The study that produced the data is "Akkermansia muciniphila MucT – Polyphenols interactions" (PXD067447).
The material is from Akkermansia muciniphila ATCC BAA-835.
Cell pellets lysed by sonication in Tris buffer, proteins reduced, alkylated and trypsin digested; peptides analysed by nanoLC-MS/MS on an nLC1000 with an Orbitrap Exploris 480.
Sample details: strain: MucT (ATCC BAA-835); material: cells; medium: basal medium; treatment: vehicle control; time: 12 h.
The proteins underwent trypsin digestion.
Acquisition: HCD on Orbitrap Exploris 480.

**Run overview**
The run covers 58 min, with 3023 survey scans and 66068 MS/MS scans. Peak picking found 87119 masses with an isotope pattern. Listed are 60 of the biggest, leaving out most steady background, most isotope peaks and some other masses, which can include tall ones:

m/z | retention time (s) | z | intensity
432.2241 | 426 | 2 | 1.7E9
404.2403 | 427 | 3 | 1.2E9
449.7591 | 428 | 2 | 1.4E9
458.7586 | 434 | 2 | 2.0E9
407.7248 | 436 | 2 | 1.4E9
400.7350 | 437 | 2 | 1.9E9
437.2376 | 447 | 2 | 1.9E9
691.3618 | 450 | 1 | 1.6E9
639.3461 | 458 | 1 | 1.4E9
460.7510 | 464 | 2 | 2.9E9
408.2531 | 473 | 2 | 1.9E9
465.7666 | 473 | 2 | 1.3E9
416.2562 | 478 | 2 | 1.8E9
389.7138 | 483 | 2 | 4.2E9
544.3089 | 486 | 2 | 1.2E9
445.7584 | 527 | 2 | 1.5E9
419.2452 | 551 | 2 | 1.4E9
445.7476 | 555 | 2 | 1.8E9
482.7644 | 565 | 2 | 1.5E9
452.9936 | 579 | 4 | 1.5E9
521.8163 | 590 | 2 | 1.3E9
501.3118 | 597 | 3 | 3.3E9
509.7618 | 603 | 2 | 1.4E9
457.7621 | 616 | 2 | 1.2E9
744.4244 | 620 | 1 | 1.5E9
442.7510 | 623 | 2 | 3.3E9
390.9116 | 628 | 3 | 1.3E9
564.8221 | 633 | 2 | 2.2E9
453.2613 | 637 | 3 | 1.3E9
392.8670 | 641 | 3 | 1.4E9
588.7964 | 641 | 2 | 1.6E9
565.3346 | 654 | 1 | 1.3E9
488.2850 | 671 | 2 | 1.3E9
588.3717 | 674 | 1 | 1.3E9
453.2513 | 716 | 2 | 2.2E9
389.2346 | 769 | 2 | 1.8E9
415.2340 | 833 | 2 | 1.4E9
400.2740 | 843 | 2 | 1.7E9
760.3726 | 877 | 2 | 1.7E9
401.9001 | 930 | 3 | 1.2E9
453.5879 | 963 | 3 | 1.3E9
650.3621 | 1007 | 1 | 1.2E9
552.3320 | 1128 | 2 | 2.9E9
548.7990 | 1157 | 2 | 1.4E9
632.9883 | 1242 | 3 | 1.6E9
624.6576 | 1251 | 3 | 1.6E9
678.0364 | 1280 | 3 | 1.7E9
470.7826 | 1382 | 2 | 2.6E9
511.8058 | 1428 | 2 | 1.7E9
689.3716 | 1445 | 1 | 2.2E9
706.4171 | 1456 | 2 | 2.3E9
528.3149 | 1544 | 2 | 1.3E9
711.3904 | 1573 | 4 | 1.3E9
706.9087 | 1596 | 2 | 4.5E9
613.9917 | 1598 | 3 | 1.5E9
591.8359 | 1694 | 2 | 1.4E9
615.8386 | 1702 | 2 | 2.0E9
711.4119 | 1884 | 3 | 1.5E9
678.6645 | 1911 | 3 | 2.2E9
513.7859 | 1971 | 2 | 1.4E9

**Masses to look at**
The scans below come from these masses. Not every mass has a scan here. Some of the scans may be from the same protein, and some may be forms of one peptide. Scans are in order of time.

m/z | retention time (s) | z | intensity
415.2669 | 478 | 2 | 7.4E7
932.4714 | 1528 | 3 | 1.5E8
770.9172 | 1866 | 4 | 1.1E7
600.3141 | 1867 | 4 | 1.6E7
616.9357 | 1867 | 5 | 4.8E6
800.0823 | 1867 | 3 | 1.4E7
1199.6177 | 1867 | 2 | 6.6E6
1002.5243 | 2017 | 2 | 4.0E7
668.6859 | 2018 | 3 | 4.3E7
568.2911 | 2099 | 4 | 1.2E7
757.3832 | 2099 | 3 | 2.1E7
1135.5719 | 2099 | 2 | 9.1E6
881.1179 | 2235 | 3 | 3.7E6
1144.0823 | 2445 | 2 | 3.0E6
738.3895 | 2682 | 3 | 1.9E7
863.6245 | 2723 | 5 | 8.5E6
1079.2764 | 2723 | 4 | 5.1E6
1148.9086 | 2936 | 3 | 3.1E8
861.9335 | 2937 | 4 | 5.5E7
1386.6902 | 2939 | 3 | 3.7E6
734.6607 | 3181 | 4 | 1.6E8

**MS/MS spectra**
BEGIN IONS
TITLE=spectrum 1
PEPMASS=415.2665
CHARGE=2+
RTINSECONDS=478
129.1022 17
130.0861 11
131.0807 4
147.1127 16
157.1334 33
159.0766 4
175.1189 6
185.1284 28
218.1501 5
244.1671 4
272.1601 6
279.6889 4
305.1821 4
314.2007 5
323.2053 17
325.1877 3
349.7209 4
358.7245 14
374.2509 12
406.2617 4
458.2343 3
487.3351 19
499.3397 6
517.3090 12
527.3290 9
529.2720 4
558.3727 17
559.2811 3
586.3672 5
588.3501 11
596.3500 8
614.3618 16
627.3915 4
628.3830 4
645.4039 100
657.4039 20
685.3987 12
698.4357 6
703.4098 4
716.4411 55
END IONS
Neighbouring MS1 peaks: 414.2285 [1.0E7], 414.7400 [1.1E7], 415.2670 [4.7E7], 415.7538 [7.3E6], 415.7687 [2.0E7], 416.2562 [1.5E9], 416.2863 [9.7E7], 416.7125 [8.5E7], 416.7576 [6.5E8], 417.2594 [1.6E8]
Ions assigned: {"147.1127": "y1 +K", "374.2509": "y3 +AR", "487.3351": "y4 +I", "558.3727": "y5 +A", "279.6889": "y5²⁺", "645.4039": "y6 +S", "323.2053": "y6²⁺", "716.4411": "y7 +A", "358.7245": "y7²⁺", "185.1284": "b2 +IA", "272.1601": "b3 +S", "129.1022": "y1-H2O", "130.0861": "y1-NH3", "627.3915": "y6-H2O", "628.3830": "y6-NH3", "314.2007": "y6-H2O²⁺", "698.4357": "y7-H2O", "349.7209": "y7-H2O²⁺", "325.1877": "b4-H2O", "157.1334": "a2", "406.2617": "precursor-H2O²⁺", "131.0807": "int. AS-CO", "159.0766": "int. AS"}
Possible identities:
- IASAIARK, probability 99%
Probably mixed in: RVTGLSAK, 2+, precursor 416.26. Ions: y2 218.1501, y3 305.1821, b5 527.3290, b6 614.3618, b7 685.3987

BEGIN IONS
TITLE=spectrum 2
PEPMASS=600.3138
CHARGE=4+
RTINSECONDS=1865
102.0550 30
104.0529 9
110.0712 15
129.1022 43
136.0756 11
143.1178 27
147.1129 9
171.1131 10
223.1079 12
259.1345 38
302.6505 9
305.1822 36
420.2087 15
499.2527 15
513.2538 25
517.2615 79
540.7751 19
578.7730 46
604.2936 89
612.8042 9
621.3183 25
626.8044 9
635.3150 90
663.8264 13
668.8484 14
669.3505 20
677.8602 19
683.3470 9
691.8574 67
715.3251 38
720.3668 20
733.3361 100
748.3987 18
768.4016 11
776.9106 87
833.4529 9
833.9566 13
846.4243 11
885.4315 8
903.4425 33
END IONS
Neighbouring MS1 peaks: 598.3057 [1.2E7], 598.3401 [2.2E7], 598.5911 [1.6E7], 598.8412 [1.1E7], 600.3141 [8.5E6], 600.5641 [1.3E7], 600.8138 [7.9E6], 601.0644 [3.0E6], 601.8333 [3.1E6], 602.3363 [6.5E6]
Ions assigned: {"147.1129": "y1 +K", "305.1822": "y3 +GT", "420.2087": "y4 +D", "517.2615": "y5 +P", "259.1345": "y5²⁺", "604.2936": "y6 +S", "302.6505": "y6²⁺", "733.3361": "y7 +E", "846.4243": "y8 +I", "903.4425": "y9 +G", "513.2538": "b8²⁺", "578.7730": "b9²⁺ +M", "635.3150": "b10²⁺ +L", "691.8574": "b11²⁺ +L", "748.3987": "b12²⁺ +L", "776.9106": "b13²⁺ +G", "833.4529": "b14²⁺ +I", "129.1022": "y1-H2O", "499.2527": "y5-H2O", "715.3251": "y7-H2O", "885.4315": "y9-H2O", "626.8044": "b10-NH3²⁺", "683.3470": "b11-NH3²⁺", "768.4016": "b13-NH3²⁺", "143.1178": "int. LG-CO", "171.1131": "int. LG", "102.0550": "immonium E", "104.0529": "immonium M", "110.0712": "immonium H", "833.9566": "b14²⁺ M+1"}
Possible identities:
- KNKWMAEHMLLLGIESPDGTK, probability 99%

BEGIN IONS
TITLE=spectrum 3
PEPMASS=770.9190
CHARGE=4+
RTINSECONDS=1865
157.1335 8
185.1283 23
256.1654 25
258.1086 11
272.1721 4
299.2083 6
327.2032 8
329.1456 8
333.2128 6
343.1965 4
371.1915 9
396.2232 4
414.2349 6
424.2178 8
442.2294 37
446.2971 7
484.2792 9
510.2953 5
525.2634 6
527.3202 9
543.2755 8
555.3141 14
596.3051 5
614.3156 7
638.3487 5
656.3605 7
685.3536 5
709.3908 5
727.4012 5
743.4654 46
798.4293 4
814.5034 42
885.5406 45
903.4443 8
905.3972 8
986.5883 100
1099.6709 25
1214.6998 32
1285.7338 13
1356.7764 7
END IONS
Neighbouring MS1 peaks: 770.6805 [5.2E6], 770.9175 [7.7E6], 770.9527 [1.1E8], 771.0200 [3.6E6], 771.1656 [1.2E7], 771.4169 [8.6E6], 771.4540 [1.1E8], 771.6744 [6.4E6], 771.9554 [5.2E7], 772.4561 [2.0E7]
Ions assigned: {"903.4443": "y9", "185.1283": "b2 +IA", "343.1965": "b4 +SA", "527.3202": "b6 +IA", "333.2128": "b7-H2O²⁺", "157.1335": "a2"}
Possible identities:
- IASAIARKNKWMAEHMLLLGIESPDGTK, probability 60%
Probably mixed in: LAAADITAAPTVLSVK, 2+, precursor 770.95. Ions: b3 256.1654, b4 327.2032, b5 442.2294, y4 446.2971, b6 555.3141, b7 656.3605, b8 727.4012, y7 743.4654, y8 814.5034, y9 885.5406, y10 986.5883, y11 1099.6709, y12 1214.6998, y13 1285.7338, y14 1356.7764

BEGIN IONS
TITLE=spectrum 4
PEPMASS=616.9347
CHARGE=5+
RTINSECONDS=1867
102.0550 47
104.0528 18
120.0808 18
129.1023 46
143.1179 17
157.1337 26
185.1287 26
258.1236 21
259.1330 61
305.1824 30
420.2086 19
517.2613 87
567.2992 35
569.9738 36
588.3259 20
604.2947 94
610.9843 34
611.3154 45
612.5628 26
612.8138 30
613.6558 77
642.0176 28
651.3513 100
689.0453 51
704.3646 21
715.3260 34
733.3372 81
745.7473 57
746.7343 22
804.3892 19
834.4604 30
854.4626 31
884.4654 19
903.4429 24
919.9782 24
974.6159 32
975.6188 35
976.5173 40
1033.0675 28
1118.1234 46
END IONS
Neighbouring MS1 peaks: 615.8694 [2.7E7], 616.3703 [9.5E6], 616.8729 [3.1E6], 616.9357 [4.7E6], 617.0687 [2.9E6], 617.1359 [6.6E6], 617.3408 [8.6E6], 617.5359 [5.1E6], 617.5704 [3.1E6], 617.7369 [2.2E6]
Relative to scan 2, the neutral mass is about 682.41 Da heavier. The peaks in common include that scan's y3, y4, y5, y5²⁺, y6, y7 and y9. Moved by the same mass, divided by the ion's charge: scan 2's b8²⁺ to 854.4626 (b15²⁺ here), b9²⁺ to 919.9782 (b16²⁺ here), b10²⁺ to 976.5173 (b17²⁺ here), b11²⁺ to 1033.0675 (b18²⁺ here), b13²⁺ to 1118.1234 (b20²⁺ here).
Ions assigned: {"305.1824": "y3 +GTK", "420.2086": "y4 +D", "517.2613": "y5 +P", "259.1330": "y5²⁺", "604.2947": "y6 +S", "733.3372": "y7 +E", "903.4429": "y9 +GI", "185.1287": "b2 +IA", "854.4626": "b15²⁺", "569.9738": "b15³⁺", "919.9782": "b16²⁺ +M", "613.6558": "b16³⁺", "976.5173": "b17²⁺ +L", "651.3513": "b17³⁺", "1033.0675": "b18²⁺ +L", "689.0453": "b18³⁺", "1118.1234": "b20²⁺ +LG", "745.7473": "b20³⁺", "129.1023": "y1-H2O", "715.3260": "y7-H2O", "157.1337": "a2", "102.0550": "immonium E", "104.0528": "immonium M"}
Possible identities:
- IASAIARKNKWMAEHMLLLGIESPDGTK, probability 90%

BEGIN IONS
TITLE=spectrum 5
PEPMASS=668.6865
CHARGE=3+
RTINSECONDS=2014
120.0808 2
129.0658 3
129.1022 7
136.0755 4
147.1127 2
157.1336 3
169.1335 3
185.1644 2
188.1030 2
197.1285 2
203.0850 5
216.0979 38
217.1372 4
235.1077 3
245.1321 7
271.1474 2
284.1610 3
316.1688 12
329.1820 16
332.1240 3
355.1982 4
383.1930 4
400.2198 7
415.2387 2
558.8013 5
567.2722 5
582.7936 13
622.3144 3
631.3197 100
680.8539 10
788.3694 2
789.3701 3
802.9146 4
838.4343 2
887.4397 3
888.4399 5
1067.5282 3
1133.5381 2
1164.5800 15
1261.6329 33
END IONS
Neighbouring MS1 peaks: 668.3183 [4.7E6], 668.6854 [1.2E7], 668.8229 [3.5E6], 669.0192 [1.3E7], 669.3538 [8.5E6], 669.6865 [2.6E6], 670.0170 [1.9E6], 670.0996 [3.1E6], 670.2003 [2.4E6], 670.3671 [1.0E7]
Ions assigned: {"147.1127": "y1 +K", "1067.5282": "y9", "1164.5800": "y10 +P", "582.7936": "y10²⁺", "1261.6329": "y11 +P", "631.3197": "y11²⁺", "680.8539": "y12²⁺ +V", "802.9146": "y14²⁺ +ML", "838.4343": "y15²⁺ +A", "216.0979": "b2 +TN", "329.1820": "b3 +L", "400.2198": "b4 +A", "129.1022": "y1-H2O", "316.1688": "y2-NH3", "622.3144": "y11-H2O²⁺", "383.1930": "b4-NH3", "188.1030": "a2", "129.0658": "int. AG", "169.1335": "int. VP-CO", "197.1285": "int. VP", "203.0850": "int. AM", "217.1372": "int. ML-CO", "245.1321": "int. ML", "415.2387": "int. AMLV", "136.0755": "immonium Y"}
Possible identities:
- TNLAMLVPPASYREAGWK, probability 90%

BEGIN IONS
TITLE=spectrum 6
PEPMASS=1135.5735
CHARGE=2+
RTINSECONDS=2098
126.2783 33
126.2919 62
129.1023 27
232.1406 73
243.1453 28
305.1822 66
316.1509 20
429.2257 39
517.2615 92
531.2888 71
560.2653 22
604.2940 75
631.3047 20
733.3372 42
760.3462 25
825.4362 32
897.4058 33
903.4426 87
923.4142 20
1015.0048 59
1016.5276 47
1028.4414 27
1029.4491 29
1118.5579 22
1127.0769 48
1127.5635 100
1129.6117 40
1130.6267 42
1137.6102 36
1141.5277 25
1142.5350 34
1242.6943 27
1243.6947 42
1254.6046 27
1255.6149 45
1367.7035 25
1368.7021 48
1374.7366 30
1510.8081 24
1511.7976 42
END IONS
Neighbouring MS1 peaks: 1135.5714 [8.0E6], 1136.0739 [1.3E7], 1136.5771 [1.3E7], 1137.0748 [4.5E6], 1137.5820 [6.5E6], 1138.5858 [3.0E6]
Against scan 2, the neutral mass is about 128.09 Da lighter. Shared peaks include that scan's y3, y5, y6, y7 and y9.
Ions assigned: {"305.1822": "y3 +GTK", "517.2615": "y5 +PD", "604.2940": "y6 +S", "733.3372": "y7 +E", "903.4426": "y9 +GI", "1016.5276": "y10 +L", "1129.6117": "y11 +L", "1242.6943": "y12 +L", "1510.8081": "y14 +HM", "243.1453": "b2 +NK", "429.2257": "b3 +W", "560.2653": "b4 +M", "631.3047": "b5 +A", "760.3462": "b6 +E", "897.4058": "b7 +H", "1028.4414": "b8 +M", "1141.5277": "b9 +L", "1254.6046": "b10 +L", "1367.7035": "b11 +L", "129.1023": "y1-H2O", "1029.4491": "b8 M+1", "1142.5350": "b9 M+1", "1243.6947": "y12 M+1"}
Possible identities:
- NKWMAEHMLLLGIESPDGTK, probability 99%

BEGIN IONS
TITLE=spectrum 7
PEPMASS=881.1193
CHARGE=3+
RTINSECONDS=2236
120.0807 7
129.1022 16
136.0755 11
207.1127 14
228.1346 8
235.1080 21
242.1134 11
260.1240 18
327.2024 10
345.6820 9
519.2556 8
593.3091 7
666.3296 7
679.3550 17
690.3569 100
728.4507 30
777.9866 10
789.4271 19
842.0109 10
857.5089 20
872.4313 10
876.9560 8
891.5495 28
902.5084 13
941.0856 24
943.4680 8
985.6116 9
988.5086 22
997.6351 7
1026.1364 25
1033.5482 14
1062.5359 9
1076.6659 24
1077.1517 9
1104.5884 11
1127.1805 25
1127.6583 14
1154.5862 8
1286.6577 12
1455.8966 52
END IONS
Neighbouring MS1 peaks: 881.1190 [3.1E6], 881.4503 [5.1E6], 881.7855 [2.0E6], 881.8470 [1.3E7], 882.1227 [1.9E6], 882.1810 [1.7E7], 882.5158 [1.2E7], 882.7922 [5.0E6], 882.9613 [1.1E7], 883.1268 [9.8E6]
Ions assigned: {"593.3091": "y5", "690.3569": "y6 +P", "345.6820": "y6²⁺", "789.4271": "y7 +V", "902.5084": "y8 +L", "1033.5482": "y9 +M", "1104.5884": "y10 +A", "988.5086": "y19²⁺", "1154.5862": "y23²⁺", "235.1080": "b2 +AY", "519.2556": "b6", "666.3296": "b7 +F", "207.1127": "a2", "120.0807": "immonium F", "136.0755": "immonium Y"}
Possible identities:
- AYVGGAFPSACGKTNLAMLVPPASYR, probability 90%
Probably mixed in: SATMTTGLVVQVPLFIKPGEKISVK, 3+, precursor 881.85. Ions: b3 260.1240, y8 857.5089, y9 985.6116, y13 1455.8966

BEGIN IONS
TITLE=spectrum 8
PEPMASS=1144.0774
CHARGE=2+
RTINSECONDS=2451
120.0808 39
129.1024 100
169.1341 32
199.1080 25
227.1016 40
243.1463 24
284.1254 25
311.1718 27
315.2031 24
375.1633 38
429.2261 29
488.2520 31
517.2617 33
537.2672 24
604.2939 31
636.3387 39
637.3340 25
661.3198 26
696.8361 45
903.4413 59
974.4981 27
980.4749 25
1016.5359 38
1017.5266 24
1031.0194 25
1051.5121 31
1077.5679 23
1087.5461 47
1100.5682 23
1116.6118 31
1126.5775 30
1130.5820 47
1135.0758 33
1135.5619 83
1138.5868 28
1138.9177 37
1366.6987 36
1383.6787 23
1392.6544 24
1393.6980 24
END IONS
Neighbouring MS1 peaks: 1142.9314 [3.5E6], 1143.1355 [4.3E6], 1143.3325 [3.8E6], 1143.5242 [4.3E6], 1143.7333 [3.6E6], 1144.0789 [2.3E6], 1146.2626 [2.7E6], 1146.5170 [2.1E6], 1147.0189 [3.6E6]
Ions assigned: {"517.2617": "y5", "604.2939": "y6 +S", "903.4413": "y9 +GIE", "1016.5359": "y10 +L", "243.1463": "b2 +NK", "429.2261": "b3 +W", "1383.6787": "b11", "129.1024": "y1-H2O", "1135.0758": "precursor-NH3²⁺"}
Possible identities:
- NKWMAEHM(ox)LLLGIESPDGTK at M+1, probability 35%
- NKWM(ox)AEHMLLLGIESPDGTK at M+1, probability 30%

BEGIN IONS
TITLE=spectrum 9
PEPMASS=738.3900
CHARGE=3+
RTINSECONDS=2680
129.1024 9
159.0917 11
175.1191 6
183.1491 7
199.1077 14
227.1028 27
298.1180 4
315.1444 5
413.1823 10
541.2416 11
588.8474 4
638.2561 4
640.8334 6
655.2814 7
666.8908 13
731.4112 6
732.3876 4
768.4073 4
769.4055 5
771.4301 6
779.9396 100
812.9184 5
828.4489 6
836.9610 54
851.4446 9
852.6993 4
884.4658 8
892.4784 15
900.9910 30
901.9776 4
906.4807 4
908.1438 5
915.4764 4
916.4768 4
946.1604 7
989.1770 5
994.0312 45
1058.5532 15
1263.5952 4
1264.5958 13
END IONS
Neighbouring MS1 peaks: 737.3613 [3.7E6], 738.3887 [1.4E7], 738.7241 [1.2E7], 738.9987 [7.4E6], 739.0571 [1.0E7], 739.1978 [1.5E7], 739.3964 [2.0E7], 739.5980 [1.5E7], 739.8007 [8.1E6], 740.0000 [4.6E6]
Ions assigned: {"175.1191": "y1 +R", "588.8474": "y11²⁺", "666.8908": "y13²⁺ +GV", "731.4112": "y14²⁺ +E", "779.9396": "y15²⁺ +P", "836.9610": "y16²⁺ +N", "900.9910": "y17²⁺ +Q", "994.0312": "y18²⁺ +W", "1058.5532": "y19²⁺ +E", "227.1028": "b2 +PE", "413.1823": "b3 +W", "541.2416": "b4 +Q", "655.2814": "b5 +N", "771.4301": "y15-NH3²⁺", "828.4489": "y16-NH3²⁺", "892.4784": "y17-NH3²⁺", "638.2561": "b5-NH3", "199.1077": "a2", "732.3876": "precursor-H2O³⁺", "315.1444": "int. WQ", "159.0917": "immonium W"}
Possible identities:
- PEWQNPEGVSLSAILFGGRR, probability 90%

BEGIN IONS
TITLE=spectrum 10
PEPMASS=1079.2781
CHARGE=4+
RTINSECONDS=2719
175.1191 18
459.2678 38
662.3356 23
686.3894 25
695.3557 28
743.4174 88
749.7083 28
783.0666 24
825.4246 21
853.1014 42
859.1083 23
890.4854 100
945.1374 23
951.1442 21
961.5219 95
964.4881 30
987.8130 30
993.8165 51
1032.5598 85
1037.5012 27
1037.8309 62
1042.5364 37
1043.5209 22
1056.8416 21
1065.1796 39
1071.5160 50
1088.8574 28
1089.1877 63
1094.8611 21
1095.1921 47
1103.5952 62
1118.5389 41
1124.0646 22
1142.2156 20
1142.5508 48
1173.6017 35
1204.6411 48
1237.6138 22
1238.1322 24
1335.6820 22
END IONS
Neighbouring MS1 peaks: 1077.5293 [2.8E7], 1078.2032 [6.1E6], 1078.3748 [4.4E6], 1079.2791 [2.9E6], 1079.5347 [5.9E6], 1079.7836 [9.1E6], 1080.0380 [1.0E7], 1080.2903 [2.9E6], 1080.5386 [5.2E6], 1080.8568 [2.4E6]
Ions assigned: {"175.1191": "y1 +R", "459.2678": "y4 +GQV", "686.3894": "y6 +NI", "743.4174": "y7 +G", "890.4854": "y8 +F", "961.5219": "y9 +A", "1032.5598": "y10 +A", "1103.5952": "y11 +A", "1204.6411": "y12 +T", "1335.6820": "y13 +M", "964.4881": "b16²⁺", "662.3356": "b17³⁺ +G", "1042.5364": "b18²⁺ +V", "695.3557": "b18³⁺", "1124.0646": "b19²⁺ +Y", "749.7083": "b19³⁺", "1173.6017": "b20²⁺ +V", "1237.6138": "b22²⁺ +GA", "825.4246": "b22³⁺", "859.1083": "b23³⁺ +T", "993.8165": "b27³⁺", "1037.5012": "b28³⁺ +M", "1094.8611": "b30³⁺ +TA", "1118.5389": "b31³⁺ +A", "1142.2156": "b32³⁺ +A", "1037.8309": "b28³⁺ M+1", "1095.1921": "b30³⁺ M+1", "1142.5508": "b32³⁺ M+1"}
Possible identities:
- RATTMPLVFQSRDWTHGVYVGATMGSEMTAAAFGNIGQVR, probability 90%

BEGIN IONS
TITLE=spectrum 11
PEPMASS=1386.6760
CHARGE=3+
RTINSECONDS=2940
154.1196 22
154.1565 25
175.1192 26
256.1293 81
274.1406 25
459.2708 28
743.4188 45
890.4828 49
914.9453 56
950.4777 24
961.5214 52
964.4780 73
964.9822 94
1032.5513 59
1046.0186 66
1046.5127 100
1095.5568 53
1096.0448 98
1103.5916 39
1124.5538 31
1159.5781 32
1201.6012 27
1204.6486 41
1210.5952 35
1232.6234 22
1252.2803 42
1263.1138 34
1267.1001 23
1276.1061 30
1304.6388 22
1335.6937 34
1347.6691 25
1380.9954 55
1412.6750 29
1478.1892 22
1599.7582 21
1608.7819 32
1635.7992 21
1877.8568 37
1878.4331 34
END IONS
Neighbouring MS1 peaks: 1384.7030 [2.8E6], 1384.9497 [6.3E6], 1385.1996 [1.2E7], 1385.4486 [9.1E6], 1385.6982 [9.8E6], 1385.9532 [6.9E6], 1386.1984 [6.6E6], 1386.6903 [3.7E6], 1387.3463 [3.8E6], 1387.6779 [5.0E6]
Relative to scan 10, the neutral mass is about 156.08 Da lighter. The peaks in common include that scan's y4, y7, y8, y9, y10, y11, y12 and y13. Shifted by that mass, divided by the ion's charge: scan 10's b18²⁺ to 964.4780 (b17²⁺ here), b19²⁺ to 1046.0186 (b18²⁺ here), b20²⁺ to 1095.5568 (b19²⁺ here), b22²⁺ to 1159.5781 (b21²⁺ here).
Ions assigned: {"175.1192": "y1 +R", "459.2708": "y4 +GQV", "743.4188": "y7 +GNI", "890.4828": "y8 +F", "961.5214": "y9 +A", "1032.5513": "y10 +A", "1103.5916": "y11 +A", "1204.6486": "y12 +T", "1335.6937": "y13 +M", "1608.7819": "y16 +GSE", "274.1406": "b3 +ATT", "1347.6691": "b12", "914.9453": "b16²⁺", "964.4780": "b17²⁺ +V", "1046.0186": "b18²⁺ +Y", "1095.5568": "b19²⁺ +V", "1159.5781": "b21²⁺ +GA", "1304.6388": "y26-NH3²⁺", "256.1293": "b3-H2O", "1201.6012": "b22-NH3²⁺", "1267.1001": "b23-NH3²⁺", "1380.9954": "precursor-NH3³⁺", "964.9822": "b17²⁺ M+1", "1046.5127": "b18²⁺ M+1"}
Possible identities:
- ATTMPLVFQSRDWTHGVYVGATMGSEMTAAAFGNIGQVR, probability 90%

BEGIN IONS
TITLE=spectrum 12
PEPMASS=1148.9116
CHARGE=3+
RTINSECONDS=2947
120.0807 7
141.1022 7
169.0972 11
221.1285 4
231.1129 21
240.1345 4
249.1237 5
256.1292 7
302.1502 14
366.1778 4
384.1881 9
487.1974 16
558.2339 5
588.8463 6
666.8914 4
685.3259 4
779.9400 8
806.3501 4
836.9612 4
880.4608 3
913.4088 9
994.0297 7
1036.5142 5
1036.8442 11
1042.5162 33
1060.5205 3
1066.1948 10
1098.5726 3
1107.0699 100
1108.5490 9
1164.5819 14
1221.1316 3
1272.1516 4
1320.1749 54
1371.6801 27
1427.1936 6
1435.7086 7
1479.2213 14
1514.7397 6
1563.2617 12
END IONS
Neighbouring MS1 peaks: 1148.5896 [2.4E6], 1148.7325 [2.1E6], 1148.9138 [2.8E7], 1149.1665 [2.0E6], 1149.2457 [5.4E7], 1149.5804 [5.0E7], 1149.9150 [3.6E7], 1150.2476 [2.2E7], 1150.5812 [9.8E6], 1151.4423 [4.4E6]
Relative to scan 9, this peptide measures about 1231.56 Da heavier. The peaks in common include scan 9's y11²⁺, y13²⁺, y15²⁺, y16²⁺ and y18²⁺.
Ions assigned: {"588.8463": "y11²⁺", "666.8914": "y13²⁺ +GV", "779.9400": "y15²⁺ +PE", "836.9612": "y16²⁺ +N", "994.0297": "y18²⁺ +WQ", "1107.0699": "y20²⁺ +PE", "1164.5819": "y21²⁺ +D", "1221.1316": "y22²⁺ +I", "1320.1749": "y24²⁺ +PT", "1371.6801": "y25²⁺ +C", "1435.7086": "y26²⁺ +Q", "1479.2213": "y27²⁺ +S", "1514.7397": "y28²⁺ +A", "1563.2617": "y29²⁺ +P", "1042.5162": "y29³⁺", "1066.1948": "y30³⁺ +A", "249.1237": "b2 +FT", "806.3501": "b8", "1098.5726": "y20-NH3²⁺", "1427.1936": "y26-NH3²⁺", "231.1129": "b2-H2O", "302.1502": "b3-H2O", "685.3259": "b7-H2O", "221.1285": "a2", "141.1022": "int. AP-CO", "169.0972": "int. AP", "240.1345": "int. APA", "256.1292": "int. PAS", "384.1881": "int. PASQ", "487.1974": "int. PASQC", "120.0807": "immonium F"}
Possible identities:
- FTAPASQCPTIDPEWQNPEGVSLSAILFGGRR, probability 90%

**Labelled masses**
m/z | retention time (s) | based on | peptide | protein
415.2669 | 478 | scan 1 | IASAIARK | pckG
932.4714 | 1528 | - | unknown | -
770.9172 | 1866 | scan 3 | IASAIARKNKWMAEHMLLLGIESPDGTK (uncertain) | pckG, if the peptide is right
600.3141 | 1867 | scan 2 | KNKWMAEHMLLLGIESPDGTK | pckG
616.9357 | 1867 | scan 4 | IASAIARKNKWMAEHMLLLGIESPDGTK | pckG
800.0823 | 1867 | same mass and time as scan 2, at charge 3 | KNKWMAEHMLLLGIESPDGTK | pckG
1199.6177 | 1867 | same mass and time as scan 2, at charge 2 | KNKWMAEHMLLLGIESPDGTK | pckG
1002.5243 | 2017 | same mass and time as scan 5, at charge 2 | TNLAMLVPPASYREAGWK | pckG
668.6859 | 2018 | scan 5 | TNLAMLVPPASYREAGWK | pckG
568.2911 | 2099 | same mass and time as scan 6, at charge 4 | NKWMAEHMLLLGIESPDGTK | pckG
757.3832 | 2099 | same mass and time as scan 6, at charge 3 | NKWMAEHMLLLGIESPDGTK | pckG
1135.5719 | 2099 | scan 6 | NKWMAEHMLLLGIESPDGTK | pckG
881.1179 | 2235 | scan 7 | AYVGGAFPSACGKTNLAMLVPPASYR | pckG
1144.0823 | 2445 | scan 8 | NKWMAEHM(ox)LLLGIESPDGTK at M+1 (only a guess) | pckG, if the peptide is right
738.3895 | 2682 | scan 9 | PEWQNPEGVSLSAILFGGRR | pckG
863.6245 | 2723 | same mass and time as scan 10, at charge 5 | RATTMPLVFQSRDWTHGVYVGATMGSEMTAAAFGNIGQVR | pckG
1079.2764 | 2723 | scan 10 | RATTMPLVFQSRDWTHGVYVGATMGSEMTAAAFGNIGQVR | pckG
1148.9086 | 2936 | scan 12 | FTAPASQCPTIDPEWQNPEGVSLSAILFGGRR | pckG
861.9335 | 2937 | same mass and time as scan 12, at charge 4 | FTAPASQCPTIDPEWQNPEGVSLSAILFGGRR | pckG
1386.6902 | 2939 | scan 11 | ATTMPLVFQSRDWTHGVYVGATMGSEMTAAAFGNIGQVR | pckG
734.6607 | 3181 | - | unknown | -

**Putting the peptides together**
- Scans 1, 2, 4, 5, 6, 7, 9, 10, 11 and 12: 10 peptides of Phosphoenolpyruvate carboxykinase [GTP] (pckG, B2URF0). These scans cover residues 236-294 and 394-464 of its 608 residues. Scans 3 and 8 may belong here too.